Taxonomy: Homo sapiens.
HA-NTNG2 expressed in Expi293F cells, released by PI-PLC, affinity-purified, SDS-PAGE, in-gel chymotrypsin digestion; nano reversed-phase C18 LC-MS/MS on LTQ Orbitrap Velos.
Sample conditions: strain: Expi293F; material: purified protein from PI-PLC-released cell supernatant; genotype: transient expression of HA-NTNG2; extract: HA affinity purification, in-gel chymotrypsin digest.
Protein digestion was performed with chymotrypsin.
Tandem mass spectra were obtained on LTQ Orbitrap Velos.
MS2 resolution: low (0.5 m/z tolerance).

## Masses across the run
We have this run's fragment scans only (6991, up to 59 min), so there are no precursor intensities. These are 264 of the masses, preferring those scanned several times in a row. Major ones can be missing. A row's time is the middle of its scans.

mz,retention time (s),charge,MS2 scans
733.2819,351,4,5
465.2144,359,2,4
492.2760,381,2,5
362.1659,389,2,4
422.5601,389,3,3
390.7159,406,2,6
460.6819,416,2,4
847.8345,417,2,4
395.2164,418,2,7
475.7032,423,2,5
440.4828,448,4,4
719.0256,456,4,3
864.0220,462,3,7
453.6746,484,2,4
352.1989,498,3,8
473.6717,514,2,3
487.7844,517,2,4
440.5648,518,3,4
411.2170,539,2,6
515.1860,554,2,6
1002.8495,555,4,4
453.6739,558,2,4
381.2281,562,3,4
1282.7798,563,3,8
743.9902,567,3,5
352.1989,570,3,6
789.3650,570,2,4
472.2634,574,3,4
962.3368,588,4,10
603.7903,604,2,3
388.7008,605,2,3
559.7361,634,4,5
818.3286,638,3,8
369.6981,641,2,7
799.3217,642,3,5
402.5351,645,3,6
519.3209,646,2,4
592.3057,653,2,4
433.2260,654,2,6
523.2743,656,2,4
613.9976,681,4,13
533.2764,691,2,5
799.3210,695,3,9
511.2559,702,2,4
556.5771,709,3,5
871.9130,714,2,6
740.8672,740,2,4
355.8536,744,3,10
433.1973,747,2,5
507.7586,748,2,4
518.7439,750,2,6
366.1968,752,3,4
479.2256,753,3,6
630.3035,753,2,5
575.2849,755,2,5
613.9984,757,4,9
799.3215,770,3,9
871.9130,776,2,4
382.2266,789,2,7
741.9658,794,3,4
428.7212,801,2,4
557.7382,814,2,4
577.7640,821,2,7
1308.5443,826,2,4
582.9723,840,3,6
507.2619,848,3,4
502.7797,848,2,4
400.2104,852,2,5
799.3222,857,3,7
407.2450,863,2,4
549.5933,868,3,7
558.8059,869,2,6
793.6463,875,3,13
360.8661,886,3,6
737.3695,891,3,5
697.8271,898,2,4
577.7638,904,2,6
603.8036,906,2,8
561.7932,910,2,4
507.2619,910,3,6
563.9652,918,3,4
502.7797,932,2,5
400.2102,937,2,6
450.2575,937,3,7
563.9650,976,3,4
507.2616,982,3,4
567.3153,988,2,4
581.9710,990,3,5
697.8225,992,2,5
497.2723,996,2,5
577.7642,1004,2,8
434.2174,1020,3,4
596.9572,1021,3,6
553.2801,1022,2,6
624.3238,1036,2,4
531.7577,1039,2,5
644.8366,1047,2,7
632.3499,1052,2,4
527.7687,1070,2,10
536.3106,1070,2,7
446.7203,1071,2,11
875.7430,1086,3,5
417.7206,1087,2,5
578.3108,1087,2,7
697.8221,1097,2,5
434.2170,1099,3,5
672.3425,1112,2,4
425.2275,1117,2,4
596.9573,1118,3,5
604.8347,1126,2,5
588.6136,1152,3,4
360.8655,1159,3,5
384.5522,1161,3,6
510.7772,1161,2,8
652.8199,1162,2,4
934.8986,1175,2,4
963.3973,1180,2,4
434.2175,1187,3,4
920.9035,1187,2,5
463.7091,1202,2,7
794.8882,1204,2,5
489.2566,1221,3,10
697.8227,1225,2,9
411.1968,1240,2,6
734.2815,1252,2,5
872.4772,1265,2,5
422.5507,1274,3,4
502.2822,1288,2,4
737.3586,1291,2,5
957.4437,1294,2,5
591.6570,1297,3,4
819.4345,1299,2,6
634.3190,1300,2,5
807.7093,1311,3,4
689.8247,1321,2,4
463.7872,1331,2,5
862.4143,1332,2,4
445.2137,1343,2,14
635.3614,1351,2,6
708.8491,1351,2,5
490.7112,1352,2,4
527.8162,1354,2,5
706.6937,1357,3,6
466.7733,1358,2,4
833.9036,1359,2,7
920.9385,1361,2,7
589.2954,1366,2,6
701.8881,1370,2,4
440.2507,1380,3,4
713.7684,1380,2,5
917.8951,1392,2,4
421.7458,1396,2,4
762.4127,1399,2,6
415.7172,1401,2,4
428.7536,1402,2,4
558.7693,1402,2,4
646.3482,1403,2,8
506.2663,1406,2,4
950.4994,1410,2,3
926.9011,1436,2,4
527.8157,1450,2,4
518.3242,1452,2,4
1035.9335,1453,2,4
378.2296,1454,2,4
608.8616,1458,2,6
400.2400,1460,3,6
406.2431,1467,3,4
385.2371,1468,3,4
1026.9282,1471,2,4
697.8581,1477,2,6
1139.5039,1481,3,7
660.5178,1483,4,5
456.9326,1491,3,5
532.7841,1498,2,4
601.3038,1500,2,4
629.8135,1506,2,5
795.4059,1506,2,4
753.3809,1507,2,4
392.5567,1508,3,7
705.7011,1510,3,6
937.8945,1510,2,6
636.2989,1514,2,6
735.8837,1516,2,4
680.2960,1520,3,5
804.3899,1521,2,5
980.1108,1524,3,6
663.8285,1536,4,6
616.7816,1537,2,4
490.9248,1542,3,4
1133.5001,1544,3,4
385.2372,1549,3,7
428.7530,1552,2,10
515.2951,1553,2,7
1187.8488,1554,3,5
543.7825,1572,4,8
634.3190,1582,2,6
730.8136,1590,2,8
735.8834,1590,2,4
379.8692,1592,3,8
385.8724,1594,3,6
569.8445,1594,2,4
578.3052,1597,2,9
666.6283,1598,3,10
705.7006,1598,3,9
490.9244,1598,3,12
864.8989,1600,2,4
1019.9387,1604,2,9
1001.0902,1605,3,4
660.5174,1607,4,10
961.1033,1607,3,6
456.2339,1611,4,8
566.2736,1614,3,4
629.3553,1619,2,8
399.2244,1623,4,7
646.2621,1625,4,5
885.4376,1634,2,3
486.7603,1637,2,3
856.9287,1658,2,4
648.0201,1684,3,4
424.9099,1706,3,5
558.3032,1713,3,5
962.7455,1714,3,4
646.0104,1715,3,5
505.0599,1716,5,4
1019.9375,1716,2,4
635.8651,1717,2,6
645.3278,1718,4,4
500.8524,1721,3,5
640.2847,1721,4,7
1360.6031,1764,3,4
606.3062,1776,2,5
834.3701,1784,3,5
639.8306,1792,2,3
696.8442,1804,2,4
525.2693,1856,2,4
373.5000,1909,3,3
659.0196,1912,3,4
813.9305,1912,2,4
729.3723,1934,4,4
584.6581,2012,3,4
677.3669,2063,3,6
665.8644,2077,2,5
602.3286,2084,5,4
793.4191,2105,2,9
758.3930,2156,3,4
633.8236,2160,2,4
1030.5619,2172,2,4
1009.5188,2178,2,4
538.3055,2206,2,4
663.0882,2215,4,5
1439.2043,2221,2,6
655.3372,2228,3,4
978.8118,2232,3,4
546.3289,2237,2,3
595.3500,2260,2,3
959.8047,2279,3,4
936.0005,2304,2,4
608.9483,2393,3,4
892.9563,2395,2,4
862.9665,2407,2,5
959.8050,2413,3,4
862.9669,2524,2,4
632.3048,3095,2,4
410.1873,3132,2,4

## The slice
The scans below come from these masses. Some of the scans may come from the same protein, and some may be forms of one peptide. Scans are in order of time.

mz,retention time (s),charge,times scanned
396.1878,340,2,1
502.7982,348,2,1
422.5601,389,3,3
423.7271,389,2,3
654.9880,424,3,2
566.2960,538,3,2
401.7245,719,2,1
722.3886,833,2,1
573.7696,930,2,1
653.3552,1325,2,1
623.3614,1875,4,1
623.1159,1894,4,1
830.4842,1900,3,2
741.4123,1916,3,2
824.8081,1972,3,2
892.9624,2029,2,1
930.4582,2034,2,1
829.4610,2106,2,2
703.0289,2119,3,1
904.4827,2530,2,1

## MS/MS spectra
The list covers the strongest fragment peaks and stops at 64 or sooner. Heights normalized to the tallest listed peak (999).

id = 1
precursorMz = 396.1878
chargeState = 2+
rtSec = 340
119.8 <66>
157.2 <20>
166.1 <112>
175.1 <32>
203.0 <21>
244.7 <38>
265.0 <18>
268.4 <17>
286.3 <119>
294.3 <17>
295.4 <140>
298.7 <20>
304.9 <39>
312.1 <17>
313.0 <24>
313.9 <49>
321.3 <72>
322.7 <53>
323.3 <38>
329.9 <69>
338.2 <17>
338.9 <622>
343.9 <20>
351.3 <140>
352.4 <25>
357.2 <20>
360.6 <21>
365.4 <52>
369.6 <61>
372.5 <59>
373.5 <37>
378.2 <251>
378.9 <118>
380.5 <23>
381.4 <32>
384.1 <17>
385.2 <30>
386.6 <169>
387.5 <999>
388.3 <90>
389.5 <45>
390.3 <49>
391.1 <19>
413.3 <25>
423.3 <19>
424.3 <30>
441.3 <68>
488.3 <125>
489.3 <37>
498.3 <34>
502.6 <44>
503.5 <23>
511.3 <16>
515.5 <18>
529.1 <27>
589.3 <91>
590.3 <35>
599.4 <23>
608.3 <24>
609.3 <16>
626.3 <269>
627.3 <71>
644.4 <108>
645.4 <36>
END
Candidate: DSTHGKF
ID confidence: 99%
What each peak is:
y1 166.1
a2 175.1
b2 203.0
y5-H2O^2+ or b3-H2O 286.3
y2 294.3
y5^2+ 295.4
y6^2+ 338.9
y3 351.3
y3 M+1 352.4
precursor-H2O^2+ 387.5
b4 441.3
y4 488.3
y4 M+1 489.3
b5 498.3
y5 589.3
y5 M+1 590.3
b6-H2O 608.3
b6 626.3
b6 M+1 627.3

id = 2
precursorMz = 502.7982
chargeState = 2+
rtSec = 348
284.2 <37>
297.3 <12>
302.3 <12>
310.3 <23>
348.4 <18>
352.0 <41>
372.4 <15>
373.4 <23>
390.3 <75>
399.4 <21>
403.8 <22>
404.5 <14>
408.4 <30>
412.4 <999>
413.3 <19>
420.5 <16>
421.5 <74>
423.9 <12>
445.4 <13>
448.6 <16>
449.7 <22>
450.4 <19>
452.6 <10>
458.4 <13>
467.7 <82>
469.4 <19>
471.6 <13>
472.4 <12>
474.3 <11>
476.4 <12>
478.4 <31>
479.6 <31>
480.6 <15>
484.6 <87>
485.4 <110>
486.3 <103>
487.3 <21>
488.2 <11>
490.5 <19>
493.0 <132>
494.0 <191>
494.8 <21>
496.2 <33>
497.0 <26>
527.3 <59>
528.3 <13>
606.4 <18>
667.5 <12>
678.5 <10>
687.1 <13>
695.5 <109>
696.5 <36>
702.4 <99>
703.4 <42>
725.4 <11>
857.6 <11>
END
Candidate: RLEKPAKY
ID confidence: 95%
What each peak is:
y2 310.3
b3 399.4
b7^2+ 412.4
y4 478.4
precursor-H2O^2+ 494.0
b4 527.3
b4 M+1 528.3
b6 695.5
b6 M+1 696.5

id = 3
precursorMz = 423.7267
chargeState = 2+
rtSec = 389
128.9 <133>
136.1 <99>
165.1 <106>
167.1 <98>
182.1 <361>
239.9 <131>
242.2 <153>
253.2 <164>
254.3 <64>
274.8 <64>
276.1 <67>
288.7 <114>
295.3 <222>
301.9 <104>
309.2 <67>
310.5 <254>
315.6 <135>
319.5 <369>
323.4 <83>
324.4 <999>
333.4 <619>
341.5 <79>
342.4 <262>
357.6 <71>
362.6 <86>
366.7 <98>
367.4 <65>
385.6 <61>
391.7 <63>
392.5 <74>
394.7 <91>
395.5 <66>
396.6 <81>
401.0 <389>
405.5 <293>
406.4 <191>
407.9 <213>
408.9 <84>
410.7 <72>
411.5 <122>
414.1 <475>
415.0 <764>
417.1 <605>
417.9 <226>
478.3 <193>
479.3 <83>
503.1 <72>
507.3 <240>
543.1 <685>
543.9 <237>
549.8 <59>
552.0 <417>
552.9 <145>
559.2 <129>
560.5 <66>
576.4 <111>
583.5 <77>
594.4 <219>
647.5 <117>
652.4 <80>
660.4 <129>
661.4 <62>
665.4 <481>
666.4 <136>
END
Candidate: unidentified

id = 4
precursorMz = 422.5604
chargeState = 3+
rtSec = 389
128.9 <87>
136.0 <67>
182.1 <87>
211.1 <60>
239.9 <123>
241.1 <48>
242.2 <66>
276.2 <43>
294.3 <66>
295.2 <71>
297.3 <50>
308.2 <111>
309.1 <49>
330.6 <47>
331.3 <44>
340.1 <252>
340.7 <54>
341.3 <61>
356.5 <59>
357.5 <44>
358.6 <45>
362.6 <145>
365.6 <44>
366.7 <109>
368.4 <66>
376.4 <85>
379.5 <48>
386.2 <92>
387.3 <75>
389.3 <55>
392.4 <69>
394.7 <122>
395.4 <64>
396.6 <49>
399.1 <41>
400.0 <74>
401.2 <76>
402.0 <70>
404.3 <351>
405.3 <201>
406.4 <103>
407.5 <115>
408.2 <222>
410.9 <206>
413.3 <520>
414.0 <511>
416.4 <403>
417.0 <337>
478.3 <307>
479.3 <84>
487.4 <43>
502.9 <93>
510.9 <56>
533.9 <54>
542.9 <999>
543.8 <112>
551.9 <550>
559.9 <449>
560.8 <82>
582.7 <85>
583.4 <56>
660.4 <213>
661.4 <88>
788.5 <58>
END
Against scan 2, this peptide measures about 261.08 Da heavier. Recurring here: that scan's y4. Shifted by that mass, divided by the ion's charge: scan 2's b3 to 660.4 (b5 here), b4 to 788.5 (b6 here), b7^2+ to 542.9 (b9^2+ here).
Candidate: TC[Carbamidomethyl]RLEKPAKY
ID confidence: 99%
What each peak is:
immonium Y 136.0
y1 182.1
y4^2+ or y6-H2O^3+ 239.9
y6^2+ 368.4
b6^2+ 394.7
b3-NH3 401.2
y4 478.3
y4 M+1 479.3
y8^2+ 502.9
b9^2+ 542.9
y9^2+ 582.7
b5 660.4
b5 M+1 661.4
b6 788.5

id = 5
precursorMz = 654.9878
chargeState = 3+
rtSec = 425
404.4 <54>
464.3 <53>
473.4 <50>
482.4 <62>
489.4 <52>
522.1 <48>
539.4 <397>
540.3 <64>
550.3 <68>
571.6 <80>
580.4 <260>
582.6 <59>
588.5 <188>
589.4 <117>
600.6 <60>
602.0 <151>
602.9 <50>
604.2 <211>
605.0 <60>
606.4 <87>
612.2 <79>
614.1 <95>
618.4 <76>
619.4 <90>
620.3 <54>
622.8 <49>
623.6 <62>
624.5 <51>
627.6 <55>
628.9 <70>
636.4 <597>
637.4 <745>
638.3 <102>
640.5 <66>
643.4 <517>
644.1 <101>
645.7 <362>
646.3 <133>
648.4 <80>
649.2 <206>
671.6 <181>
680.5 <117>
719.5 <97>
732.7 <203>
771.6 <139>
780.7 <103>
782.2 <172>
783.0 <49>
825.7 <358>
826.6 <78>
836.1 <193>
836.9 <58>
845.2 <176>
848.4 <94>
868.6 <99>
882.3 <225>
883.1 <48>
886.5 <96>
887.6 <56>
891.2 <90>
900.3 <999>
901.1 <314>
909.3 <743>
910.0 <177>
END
Candidate: EALSVKEETKEDAEEKQ
ID confidence: 99%
What each peak is:
y9^2+ 539.4
y15^3+ 588.5
y5 or y10^2+ 604.2
b11^2+ 622.8
precursor-H2O^3+ 649.2
b12^2+ 680.5
y6 719.5
y12^2+ 732.7
b14^2+ 780.7
y13^2+ 782.2
y14^2+ 825.7
b15-H2O^2+ 836.1
b15^2+ 845.2
y7 848.4
y15^2+ 882.3
b8 886.5
b8 M+1 887.6
b16^2+ 909.3

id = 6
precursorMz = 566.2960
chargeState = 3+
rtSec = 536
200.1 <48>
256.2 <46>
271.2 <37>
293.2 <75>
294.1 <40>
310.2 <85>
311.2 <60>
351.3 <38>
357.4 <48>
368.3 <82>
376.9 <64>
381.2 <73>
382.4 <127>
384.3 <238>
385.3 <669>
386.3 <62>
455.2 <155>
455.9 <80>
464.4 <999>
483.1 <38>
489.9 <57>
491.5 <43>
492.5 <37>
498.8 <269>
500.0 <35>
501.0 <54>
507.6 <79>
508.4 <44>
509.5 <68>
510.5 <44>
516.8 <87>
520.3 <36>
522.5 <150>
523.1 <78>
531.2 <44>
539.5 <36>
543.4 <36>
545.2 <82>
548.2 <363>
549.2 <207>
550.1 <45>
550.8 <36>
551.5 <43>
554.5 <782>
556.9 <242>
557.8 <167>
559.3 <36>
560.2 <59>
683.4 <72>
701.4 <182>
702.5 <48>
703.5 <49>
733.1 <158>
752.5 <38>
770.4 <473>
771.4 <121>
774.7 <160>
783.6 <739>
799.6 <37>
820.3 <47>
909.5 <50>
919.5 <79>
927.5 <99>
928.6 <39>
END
Candidate: VGKTPEASPEPKDQTL
ID confidence: 98%
What each peak is:
b4-H2O 368.3
y8-H2O^2+ or a5 455.2
y8^2+ 464.4
b10^2+ or y9-H2O^2+ 498.8
y10^2+ 543.4
y6 701.4
y6 M+1 702.5
b14^2+ 733.1
b8 770.4
b8 M+1 771.4
b15-H2O^2+ 774.7
b15^2+ 783.6
y15^2+ 799.6
y8 927.5
y8 M+1 928.6

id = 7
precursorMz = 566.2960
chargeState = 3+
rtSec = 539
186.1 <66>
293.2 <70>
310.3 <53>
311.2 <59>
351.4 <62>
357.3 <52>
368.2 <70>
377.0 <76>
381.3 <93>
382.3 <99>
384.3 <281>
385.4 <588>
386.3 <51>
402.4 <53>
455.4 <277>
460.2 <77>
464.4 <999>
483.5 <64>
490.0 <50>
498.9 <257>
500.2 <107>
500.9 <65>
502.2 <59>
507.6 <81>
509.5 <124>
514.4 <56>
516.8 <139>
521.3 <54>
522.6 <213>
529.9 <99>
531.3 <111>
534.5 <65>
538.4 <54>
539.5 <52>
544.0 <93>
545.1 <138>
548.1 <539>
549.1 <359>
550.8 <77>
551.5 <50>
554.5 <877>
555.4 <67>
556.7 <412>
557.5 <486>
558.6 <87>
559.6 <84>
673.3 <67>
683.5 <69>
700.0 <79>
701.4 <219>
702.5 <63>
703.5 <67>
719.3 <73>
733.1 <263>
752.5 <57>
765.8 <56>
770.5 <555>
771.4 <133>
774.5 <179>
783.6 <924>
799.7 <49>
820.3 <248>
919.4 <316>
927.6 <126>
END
The same precursor as scan 6 and at about the same time. Recurring here: scan 6's b8, b14^2+, b15^2+, y6, y8, y8^2+ and y15^2+.
Candidate: VGKTPEASPEPKDQTL
ID confidence: 99%
What each peak is:
y6^2+ 351.4
b4-H2O 368.2
y8-H2O^2+ or a5 455.4
y8^2+ 464.4
b10^2+ or y9-H2O^2+ 498.9
y9^2+ 507.6
b15^3+ 522.6
y6 701.4
y6 M+1 702.5
b14^2+ 733.1
b8-H2O 752.5
b8 770.5
b8 M+1 771.4
b15-H2O^2+ 774.5
b15^2+ 783.6
y15^2+ 799.7
y8 927.6

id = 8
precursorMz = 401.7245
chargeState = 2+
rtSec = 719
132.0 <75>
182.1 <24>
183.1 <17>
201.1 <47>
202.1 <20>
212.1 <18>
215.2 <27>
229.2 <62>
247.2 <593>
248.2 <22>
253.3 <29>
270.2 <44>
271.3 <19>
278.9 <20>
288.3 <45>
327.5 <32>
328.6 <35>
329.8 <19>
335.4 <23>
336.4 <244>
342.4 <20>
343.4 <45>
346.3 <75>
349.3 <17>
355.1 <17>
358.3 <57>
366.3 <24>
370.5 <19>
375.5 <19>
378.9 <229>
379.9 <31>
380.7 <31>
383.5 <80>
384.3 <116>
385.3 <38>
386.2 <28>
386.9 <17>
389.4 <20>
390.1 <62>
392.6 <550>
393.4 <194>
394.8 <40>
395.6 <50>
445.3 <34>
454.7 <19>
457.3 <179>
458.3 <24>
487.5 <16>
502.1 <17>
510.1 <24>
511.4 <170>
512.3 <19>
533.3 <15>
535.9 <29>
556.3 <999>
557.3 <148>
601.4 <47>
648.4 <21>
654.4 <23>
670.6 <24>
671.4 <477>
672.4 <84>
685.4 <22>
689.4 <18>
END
Candidate: SNRVVDL
ID confidence: 90%
What each peak is:
b2 202.1
y2 247.2
b6^2+ 336.4
y3 346.3
precursor-H2O^2+ 392.6
y4 445.3
b4 457.3
b4 M+1 458.3
b5 556.3
b5 M+1 557.3
y5 601.4
b6-NH3 654.4
b6 671.4
b6 M+1 672.4

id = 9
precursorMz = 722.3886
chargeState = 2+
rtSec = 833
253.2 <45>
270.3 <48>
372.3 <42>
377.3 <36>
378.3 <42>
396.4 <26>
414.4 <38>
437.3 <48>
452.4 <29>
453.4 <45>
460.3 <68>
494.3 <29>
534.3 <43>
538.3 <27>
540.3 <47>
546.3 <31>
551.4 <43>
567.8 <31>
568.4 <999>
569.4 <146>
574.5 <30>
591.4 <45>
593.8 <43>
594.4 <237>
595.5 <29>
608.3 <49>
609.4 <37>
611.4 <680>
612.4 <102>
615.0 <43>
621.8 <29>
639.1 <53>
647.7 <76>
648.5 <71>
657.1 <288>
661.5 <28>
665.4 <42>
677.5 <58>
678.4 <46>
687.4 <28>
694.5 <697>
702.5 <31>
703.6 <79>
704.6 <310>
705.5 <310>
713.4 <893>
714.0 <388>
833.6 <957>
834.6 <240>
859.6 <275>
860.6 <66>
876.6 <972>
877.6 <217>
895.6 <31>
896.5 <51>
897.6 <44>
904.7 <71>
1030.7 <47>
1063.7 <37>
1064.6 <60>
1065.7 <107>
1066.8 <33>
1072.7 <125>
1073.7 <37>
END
Candidate: QSRPAAPPAPGPGQL
ID confidence: 99%
What each peak is:
b3 372.3
y4-H2O 396.4
y4 414.4
b4-NH3 452.4
y5-H2O 453.4
b5 540.3
y6-NH3 551.4
y6 568.4
y6 M+1 569.4
b6-NH3 594.4
b6-NH3 M+1 595.5
b6 611.4
b6 M+1 612.4
y13^2+ 615.0
b14^2+ 657.1
precursor-H2O^2+ 713.4
y9 833.6
y9 M+1 834.6
b9-NH3 859.6
b9-NH3 M+1 860.6
b9 876.6
b9 M+1 877.6
y10 904.7
b11 1030.7
y12 1072.7
y12 M+1 1073.7

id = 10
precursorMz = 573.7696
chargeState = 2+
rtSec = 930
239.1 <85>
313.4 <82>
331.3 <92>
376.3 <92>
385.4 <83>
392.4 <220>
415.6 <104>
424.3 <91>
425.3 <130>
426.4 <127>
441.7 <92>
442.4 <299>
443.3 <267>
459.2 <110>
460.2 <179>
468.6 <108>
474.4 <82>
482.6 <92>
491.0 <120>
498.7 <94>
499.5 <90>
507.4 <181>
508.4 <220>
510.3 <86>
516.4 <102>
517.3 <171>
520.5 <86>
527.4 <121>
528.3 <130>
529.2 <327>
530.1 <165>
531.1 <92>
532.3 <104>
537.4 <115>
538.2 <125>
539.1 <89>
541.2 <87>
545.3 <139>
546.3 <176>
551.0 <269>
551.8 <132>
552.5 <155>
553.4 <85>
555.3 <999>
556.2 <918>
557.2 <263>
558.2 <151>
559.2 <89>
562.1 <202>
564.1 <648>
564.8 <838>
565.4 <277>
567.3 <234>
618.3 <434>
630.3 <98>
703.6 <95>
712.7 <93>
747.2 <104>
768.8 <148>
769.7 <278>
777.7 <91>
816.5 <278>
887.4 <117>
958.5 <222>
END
Candidate: QDDAVTGEAAGL
ID confidence: 80%
What each peak is:
y4 331.3
y5 460.2
y6 517.3
b5 529.2
precursor-H2O^2+ 564.8
y7 618.3
b6 630.3
b9 887.4
b10 958.5

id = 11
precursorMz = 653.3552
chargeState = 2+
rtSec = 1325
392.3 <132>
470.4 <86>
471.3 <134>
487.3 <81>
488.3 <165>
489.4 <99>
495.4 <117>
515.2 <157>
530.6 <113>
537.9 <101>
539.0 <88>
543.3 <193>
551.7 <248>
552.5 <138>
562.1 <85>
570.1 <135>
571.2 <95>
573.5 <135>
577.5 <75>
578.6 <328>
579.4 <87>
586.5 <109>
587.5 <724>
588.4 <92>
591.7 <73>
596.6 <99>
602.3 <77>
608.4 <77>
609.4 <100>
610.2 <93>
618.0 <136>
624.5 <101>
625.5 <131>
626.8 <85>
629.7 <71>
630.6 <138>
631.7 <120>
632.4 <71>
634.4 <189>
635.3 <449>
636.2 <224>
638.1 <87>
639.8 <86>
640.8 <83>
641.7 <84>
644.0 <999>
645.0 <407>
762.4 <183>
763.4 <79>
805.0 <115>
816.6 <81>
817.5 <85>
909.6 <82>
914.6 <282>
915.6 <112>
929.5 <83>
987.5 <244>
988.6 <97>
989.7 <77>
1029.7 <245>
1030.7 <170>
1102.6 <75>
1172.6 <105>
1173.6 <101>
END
Candidate: IYDPIKTAQGSL
ID confidence: 99%
What each peak is:
b3 392.3
b4-H2O 471.3
b5 602.3
precursor-H2O^2+ 644.0
y8 817.5
y9 914.6
y9 M+1 915.6
y10 1029.7

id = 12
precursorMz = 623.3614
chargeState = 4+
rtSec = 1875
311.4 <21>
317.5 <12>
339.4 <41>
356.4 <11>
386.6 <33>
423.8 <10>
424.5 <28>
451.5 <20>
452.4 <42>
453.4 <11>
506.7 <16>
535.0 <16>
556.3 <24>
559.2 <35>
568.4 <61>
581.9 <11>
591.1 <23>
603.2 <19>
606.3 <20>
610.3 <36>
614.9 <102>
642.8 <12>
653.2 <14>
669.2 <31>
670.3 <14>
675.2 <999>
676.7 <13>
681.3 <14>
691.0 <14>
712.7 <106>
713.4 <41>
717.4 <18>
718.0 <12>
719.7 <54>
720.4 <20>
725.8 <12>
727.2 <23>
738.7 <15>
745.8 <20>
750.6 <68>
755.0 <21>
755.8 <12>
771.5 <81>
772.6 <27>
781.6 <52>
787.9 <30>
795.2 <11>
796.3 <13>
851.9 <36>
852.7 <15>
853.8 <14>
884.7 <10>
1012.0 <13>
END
Candidate: QNIIPASTGAAKAVGKVIPELN[Deamidated]GKL
ID confidence: 80%
What each peak is:
y21^3+ 675.2
y22^3+ 712.7
y7 771.5
y7 M+1 772.6

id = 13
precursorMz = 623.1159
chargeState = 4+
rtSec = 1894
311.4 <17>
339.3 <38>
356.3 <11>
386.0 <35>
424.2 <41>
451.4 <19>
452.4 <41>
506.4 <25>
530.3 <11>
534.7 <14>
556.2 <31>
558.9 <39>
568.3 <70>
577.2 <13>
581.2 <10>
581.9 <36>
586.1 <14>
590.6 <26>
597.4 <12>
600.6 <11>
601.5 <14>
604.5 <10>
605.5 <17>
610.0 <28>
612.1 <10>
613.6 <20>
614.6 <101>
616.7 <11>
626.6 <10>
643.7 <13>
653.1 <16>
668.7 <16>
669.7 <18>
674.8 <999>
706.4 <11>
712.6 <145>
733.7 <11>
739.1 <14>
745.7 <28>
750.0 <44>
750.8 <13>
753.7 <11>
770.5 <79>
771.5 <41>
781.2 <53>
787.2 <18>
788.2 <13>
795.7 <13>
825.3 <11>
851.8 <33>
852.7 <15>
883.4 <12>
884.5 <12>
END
Candidate: QNIIPASTGAAKAVGKVIPELNGKL
ID confidence: 99%
What each peak is:
y21^3+ 674.8
y22^3+ 712.6
y7 770.5
y7 M+1 771.5

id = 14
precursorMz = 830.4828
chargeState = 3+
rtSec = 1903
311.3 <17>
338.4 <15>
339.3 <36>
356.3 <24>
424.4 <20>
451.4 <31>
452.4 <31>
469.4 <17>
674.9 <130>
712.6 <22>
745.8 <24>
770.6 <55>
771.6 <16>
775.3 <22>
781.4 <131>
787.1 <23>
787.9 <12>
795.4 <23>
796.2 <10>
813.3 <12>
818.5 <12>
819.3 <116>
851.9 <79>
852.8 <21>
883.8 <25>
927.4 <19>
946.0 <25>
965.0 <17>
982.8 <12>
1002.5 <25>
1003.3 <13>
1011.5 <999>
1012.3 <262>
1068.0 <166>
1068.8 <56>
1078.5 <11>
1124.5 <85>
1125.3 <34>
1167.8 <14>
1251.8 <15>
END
Candidate: QNIIPASTGAAKAVGKVIPELNGKL
ID confidence: 90%
What each peak is:
b3-NH3 339.3
b3 356.3
b4-H2O 451.4
b16-H2O^2+ 745.8
y7 770.6
y7 M+1 771.6
b24^3+ 787.1
y21^2+ 1011.5
y22^2+ 1068.0
y23^2+ 1124.5

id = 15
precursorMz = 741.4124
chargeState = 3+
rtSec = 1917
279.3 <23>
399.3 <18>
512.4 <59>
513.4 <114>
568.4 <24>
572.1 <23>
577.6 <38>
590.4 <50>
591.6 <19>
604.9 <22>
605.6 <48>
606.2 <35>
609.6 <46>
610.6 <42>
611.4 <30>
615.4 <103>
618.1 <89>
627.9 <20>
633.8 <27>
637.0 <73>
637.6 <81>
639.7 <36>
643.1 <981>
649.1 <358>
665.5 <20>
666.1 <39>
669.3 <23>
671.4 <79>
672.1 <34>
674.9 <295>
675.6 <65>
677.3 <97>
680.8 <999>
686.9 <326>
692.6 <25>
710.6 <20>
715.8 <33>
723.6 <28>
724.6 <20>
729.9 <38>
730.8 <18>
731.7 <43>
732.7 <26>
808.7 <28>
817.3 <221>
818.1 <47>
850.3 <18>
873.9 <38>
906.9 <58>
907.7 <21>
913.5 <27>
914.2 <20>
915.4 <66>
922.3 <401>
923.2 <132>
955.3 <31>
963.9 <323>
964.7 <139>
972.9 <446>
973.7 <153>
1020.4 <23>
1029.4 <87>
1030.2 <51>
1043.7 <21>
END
Candidate: HGTVKAENGKLVINGNPITIF
ID confidence: 99%
What each peak is:
y2 279.3
b11^2+ 568.4
y5 590.4
y5 M+1 591.6
b18^3+ 615.4
b12^2+ 618.1
y18^3+ 643.1
b19^3+ 649.1
b13^2+ 674.9
b20^3+ 686.9
b16^2+ 817.3
b18^2+ 922.3
y18^2+ or b19-H2O^2+ 963.9
b19^2+ 972.9
b20^2+ 1029.4

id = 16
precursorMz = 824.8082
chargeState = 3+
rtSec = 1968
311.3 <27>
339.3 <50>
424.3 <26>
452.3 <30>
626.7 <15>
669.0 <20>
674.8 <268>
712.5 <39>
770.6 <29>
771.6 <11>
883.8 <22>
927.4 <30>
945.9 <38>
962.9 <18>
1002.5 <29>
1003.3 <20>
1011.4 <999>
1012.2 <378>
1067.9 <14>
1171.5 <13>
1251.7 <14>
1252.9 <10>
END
Relative to scan 14, the neutral mass is about 17.02 Da lighter. Shared peaks include that scan's y7 and y21^2+. Moved by the same mass: that scan's b3 to 339.3.
Candidate: [Gln->pyro-Glu]-QNIIPASTGAAKAVGKVIPELNGKL
ID confidence: 90%
What each peak is:
a3 311.3
b3 339.3
a4 424.3
b4 452.3
y21^3+ 674.8
y22^3+ 712.5
y7 770.6
y7 M+1 771.6
y19^2+ 927.4
y21^2+ 1011.4

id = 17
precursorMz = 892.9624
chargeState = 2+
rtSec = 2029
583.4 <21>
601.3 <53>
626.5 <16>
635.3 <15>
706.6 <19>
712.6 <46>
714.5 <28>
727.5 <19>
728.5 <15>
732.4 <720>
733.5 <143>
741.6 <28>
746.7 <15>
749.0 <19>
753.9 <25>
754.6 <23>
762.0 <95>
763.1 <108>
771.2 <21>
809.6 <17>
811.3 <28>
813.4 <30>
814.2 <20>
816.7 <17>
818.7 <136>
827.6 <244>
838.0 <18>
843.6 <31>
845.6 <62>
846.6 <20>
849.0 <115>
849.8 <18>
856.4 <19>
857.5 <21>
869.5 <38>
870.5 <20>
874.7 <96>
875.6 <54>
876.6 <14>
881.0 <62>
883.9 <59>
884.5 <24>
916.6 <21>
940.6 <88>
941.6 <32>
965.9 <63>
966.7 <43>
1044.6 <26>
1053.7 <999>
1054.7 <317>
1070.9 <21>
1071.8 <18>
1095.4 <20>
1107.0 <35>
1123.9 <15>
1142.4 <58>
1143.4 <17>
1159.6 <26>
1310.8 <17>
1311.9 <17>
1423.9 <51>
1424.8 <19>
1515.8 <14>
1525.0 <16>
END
Candidate: RIGEGLDQALPC[Carbamidomethyl]LTEL
ID confidence: 99%
What each peak is:
y6-H2O 714.5
y6 732.4
y6 M+1 733.5
b7 741.6
b14^2+ 763.1
b15-H2O^2+ 818.7
b15^2+ or y7-H2O 827.6
y7 845.6
y7 M+1 846.6
b8 869.5
b8 M+1 870.5
y8 916.6
b9 940.6
b9 M+1 941.6
y9 1044.6
b10 1053.7
b10 M+1 1054.7
y10 1159.6
b12 1310.8
b12 M+1 1311.9
b13 1423.9
b13 M+1 1424.8

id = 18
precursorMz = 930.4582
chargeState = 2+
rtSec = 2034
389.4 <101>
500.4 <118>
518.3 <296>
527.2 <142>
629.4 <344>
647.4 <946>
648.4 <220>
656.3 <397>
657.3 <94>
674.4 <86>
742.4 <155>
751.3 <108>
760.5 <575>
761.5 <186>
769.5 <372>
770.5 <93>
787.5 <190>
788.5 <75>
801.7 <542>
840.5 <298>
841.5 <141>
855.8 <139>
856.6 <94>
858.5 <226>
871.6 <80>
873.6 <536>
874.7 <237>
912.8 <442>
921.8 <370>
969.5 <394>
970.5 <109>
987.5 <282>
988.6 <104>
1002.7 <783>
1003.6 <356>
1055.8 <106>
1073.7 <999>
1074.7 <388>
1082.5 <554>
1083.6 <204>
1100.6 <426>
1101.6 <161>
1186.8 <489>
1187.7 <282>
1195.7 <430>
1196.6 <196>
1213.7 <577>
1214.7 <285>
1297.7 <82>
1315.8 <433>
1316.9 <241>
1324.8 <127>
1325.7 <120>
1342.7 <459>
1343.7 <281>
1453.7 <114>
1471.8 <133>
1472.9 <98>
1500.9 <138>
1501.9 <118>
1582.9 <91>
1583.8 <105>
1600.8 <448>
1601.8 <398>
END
Candidate: EETGQELAELLEEEKL
ID confidence: 99%
What each peak is:
y3 389.4
y4-H2O 500.4
y4 518.3
b5-H2O 527.2
y5-H2O 629.4
y5 647.4
y5 M+1 648.4
b6-H2O 656.3
b6 674.4
y13^2+ 751.3
y6 760.5
y6 M+1 761.5
b7-H2O 769.5
b7 787.5
b7 M+1 788.5
y14^2+ 801.7
b8-H2O 840.5
b8 858.5
y7 873.6
y7 M+1 874.7
precursor-H2O^2+ 921.8
b9-H2O 969.5
b9 987.5
b9 M+1 988.6
y8 1002.7
y8 M+1 1003.6
y9 1073.7
y9 M+1 1074.7
b10 1100.6
b10 M+1 1101.6
y10 1186.8
y10 M+1 1187.7
b11-H2O 1195.7
b11-H2O M+1 1196.6
b11 1213.7
b11 M+1 1214.7
y11 1315.8
y11 M+1 1316.9
b12-H2O 1324.8
b12 1342.7
b12 M+1 1343.7
b13-H2O 1453.7
b13 1471.8
b13 M+1 1472.9
y13 1500.9
y13 M+1 1501.9
b14-H2O 1582.9
b14-NH3 1583.8
b14 1600.8

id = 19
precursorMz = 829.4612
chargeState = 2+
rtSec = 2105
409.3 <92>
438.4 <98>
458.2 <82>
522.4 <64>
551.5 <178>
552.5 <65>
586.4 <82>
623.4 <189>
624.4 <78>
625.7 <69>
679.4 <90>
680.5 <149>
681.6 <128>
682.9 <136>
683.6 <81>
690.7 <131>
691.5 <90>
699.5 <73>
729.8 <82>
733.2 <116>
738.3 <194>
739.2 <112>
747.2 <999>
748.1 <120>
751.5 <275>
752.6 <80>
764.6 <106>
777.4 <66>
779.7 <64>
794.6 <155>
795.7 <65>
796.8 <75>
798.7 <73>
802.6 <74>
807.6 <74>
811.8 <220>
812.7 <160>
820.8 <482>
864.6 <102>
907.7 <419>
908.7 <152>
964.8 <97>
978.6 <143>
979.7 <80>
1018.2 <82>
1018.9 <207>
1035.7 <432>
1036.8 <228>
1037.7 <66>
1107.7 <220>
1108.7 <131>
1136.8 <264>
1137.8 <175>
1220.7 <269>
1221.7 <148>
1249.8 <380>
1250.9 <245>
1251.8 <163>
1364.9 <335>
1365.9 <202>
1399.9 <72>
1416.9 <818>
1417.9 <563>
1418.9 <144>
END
Candidate: KIPVIENLGATLDQF
ID confidence: 99%
What each peak is:
y3 409.3
b4 438.4
y4 522.4
b5 551.5
b5 M+1 552.5
y5 623.4
y5 M+1 624.4
b12^2+ 625.7
b6 680.5
b14^2+ 747.2
y7 751.5
y7 M+1 752.6
b7 794.6
b7 M+1 795.7
precursor-H2O^2+ 820.8
y8 864.6
b8 907.7
b8 M+1 908.7
b9 964.8
y9 978.6
y9 M+1 979.7
b10 1035.7
b10 M+1 1036.8
y10 1107.7
y10 M+1 1108.7
b11 1136.8
b11 M+1 1137.8
y11 1220.7
y11 M+1 1221.7
b12 1249.8
b12 M+1 1250.9
b13 1364.9
b13 M+1 1365.9
y13-NH3 1399.9
y13 1416.9
y13 M+1 1417.9

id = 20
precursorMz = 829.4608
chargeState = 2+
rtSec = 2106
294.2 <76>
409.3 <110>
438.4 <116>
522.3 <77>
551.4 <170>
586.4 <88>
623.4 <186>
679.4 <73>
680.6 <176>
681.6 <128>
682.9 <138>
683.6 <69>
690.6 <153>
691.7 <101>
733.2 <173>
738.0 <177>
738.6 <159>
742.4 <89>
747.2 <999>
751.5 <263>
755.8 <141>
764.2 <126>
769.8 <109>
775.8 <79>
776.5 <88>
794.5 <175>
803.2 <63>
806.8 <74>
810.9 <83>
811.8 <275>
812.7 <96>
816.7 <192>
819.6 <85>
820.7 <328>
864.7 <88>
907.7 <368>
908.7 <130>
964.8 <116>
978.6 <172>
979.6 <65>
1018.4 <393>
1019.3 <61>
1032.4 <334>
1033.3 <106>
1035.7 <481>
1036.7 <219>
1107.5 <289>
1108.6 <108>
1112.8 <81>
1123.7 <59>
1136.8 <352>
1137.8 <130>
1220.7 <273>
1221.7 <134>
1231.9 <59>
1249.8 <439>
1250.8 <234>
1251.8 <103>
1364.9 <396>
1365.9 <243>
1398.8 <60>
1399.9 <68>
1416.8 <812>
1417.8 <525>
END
The same precursor as scan 19 and at about the same time. Recurring here: scan 19's y3, y4, y5, y7, y9, y10, y11 and y13.
Candidate: KIPVIENLGATLDQF
ID confidence: 99%
What each peak is:
y2 294.2
y3 409.3
b4 438.4
y4 522.3
b5 551.4
y5 623.4
b6 680.6
b14^2+ 747.2
y7 751.5
b7-H2O 776.5
b7 794.5
precursor-H2O^2+ 820.7
b8 907.7
b8 M+1 908.7
b9 964.8
y9 978.6
y9 M+1 979.6
b10 1035.7
b10 M+1 1036.7
y10 1107.5
y10 M+1 1108.6
b11 1136.8
b11 M+1 1137.8
y11 1220.7
y11 M+1 1221.7
b12-H2O 1231.9
b12 1249.8
b12 M+1 1250.8
b13 1364.9
b13 M+1 1365.9
y13-H2O 1398.8
y13-NH3 1399.9
y13 1416.8
y13 M+1 1417.8

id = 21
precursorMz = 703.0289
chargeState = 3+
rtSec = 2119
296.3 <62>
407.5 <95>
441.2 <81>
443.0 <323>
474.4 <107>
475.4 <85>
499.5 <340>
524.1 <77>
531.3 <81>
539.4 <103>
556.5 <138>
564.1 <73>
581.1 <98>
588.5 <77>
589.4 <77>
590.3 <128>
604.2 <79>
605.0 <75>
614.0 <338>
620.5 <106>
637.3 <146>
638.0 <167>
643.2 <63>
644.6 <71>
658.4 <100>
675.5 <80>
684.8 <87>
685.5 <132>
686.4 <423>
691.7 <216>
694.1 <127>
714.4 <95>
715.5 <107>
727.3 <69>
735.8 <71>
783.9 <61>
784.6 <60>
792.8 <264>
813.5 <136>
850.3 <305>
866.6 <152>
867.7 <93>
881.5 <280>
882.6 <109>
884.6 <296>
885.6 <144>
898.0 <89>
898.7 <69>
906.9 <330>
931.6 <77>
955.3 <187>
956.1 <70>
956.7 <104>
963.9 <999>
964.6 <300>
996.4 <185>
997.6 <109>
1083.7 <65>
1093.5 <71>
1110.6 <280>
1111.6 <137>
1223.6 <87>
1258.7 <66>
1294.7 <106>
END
Candidate: NSGKVDIVAINDPFIDLNY
ID confidence: 99%
What each peak is:
y2 296.3
b8^2+ 407.5
b9^2+ 443.0
b10^2+ 499.5
y4 524.1
b11^2+ 556.5
b12^2+ 614.0
y5 637.3
a7 686.4
b7 714.4
b14^2+ 735.8
b15^2+ 792.8
b8 813.5
b16^2+ 850.3
y7 881.5
y7 M+1 882.6
b9 884.6
b9 M+1 885.6
b17^2+ 906.9
b18^2+ 963.9
y8 996.4
y9-NH3 1093.5
y9 1110.6
y10 1223.6
y11 1294.7

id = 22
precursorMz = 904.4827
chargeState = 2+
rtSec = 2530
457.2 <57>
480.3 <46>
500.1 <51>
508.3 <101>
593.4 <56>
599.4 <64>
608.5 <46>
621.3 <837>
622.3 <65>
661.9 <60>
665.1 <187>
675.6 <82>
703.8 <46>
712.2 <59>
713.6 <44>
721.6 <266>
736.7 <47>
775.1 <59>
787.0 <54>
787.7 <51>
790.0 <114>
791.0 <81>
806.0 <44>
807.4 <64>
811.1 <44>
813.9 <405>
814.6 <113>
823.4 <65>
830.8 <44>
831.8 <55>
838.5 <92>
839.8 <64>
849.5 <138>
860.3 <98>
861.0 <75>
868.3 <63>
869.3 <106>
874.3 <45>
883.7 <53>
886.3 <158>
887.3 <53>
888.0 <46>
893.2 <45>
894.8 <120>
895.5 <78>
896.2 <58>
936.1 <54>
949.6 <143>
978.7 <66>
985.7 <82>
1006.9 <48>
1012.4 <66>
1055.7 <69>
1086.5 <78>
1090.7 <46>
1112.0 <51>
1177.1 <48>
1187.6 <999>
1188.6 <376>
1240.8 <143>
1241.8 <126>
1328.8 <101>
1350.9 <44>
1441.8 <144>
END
Candidate: [Acetyl]-SHIQIPPGLTELLQGY
ID confidence: 99%
What each peak is:
b4 508.3
b5 621.3
b5 M+1 622.3
b12^2+ 665.1
b13^2+ 721.6
b15^2+ 813.9
y7 823.4
precursor-H2O^2+ 895.5
b9 985.7
b10 1086.5
y10 1090.7
y11 1187.6
y11 M+1 1188.6
b12 1328.8
b13 1441.8

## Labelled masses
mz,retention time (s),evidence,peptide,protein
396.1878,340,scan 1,DSTHGKF,GAPDH
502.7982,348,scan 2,RLEKPAKY,GAPDH
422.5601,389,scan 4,TC[Carbamidomethyl]RLEKPAKY,GAPDH
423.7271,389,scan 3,unknown,-
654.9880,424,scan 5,EALSVKEETKEDAEEKQ,RANBP1
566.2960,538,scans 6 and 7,VGKTPEASPEPKDQTL,PSMD1
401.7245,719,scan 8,SNRVVDL,GAPDH
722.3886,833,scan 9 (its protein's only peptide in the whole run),QSRPAAPPAPGPGQL,VAT1 (rests on one peptide)
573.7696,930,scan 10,QDDAVTGEAAGL (uncertain),"PSMD1, if the peptide is right"
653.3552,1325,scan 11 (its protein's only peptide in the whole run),IYDPIKTAQGSL,EIF3H (rests on one peptide)
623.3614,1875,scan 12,QNIIPASTGAAKAVGKVIPELN[Deamidated]GKL (uncertain),"GAPDH, if the peptide is right"
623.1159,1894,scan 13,QNIIPASTGAAKAVGKVIPELNGKL,GAPDH
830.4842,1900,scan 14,QNIIPASTGAAKAVGKVIPELNGKL,GAPDH
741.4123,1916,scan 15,HGTVKAENGKLVINGNPITIF,GAPDH
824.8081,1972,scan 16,[Gln->pyro-Glu]-QNIIPASTGAAKAVGKVIPELNGKL,GAPDH
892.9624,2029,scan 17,RIGEGLDQALPC[Carbamidomethyl]LTEL,SNRPA1
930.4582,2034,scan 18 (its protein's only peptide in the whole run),EETGQELAELLEEEKL,ARL3 (rests on one peptide)
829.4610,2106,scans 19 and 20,KIPVIENLGATLDQF,SNRPA1
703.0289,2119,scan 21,NSGKVDIVAINDPFIDLNY,GAPDH
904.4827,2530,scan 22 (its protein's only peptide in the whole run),[Acetyl]-SHIQIPPGLTELLQGY,PRKAR2A (rests on one peptide)

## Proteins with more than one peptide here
- Scans 1, 2, 4, 8, 13, 14, 15, 16 and 21: 7 peptides of Glyceraldehyde-3-phosphate dehydrogenase (GAPDH, P04406). These scans cover residues 24-42, 50-77, 204-228, 246-255 and 321-327 of its 335 residues. Scan 12 may belong here too.
- Scans 17, 19 and 20: 2 peptides of U2 small nuclear ribonucleoprotein A' (SNRPA1, P09661). These scans cover residues 30-44 and 78-93 of its 255 residues.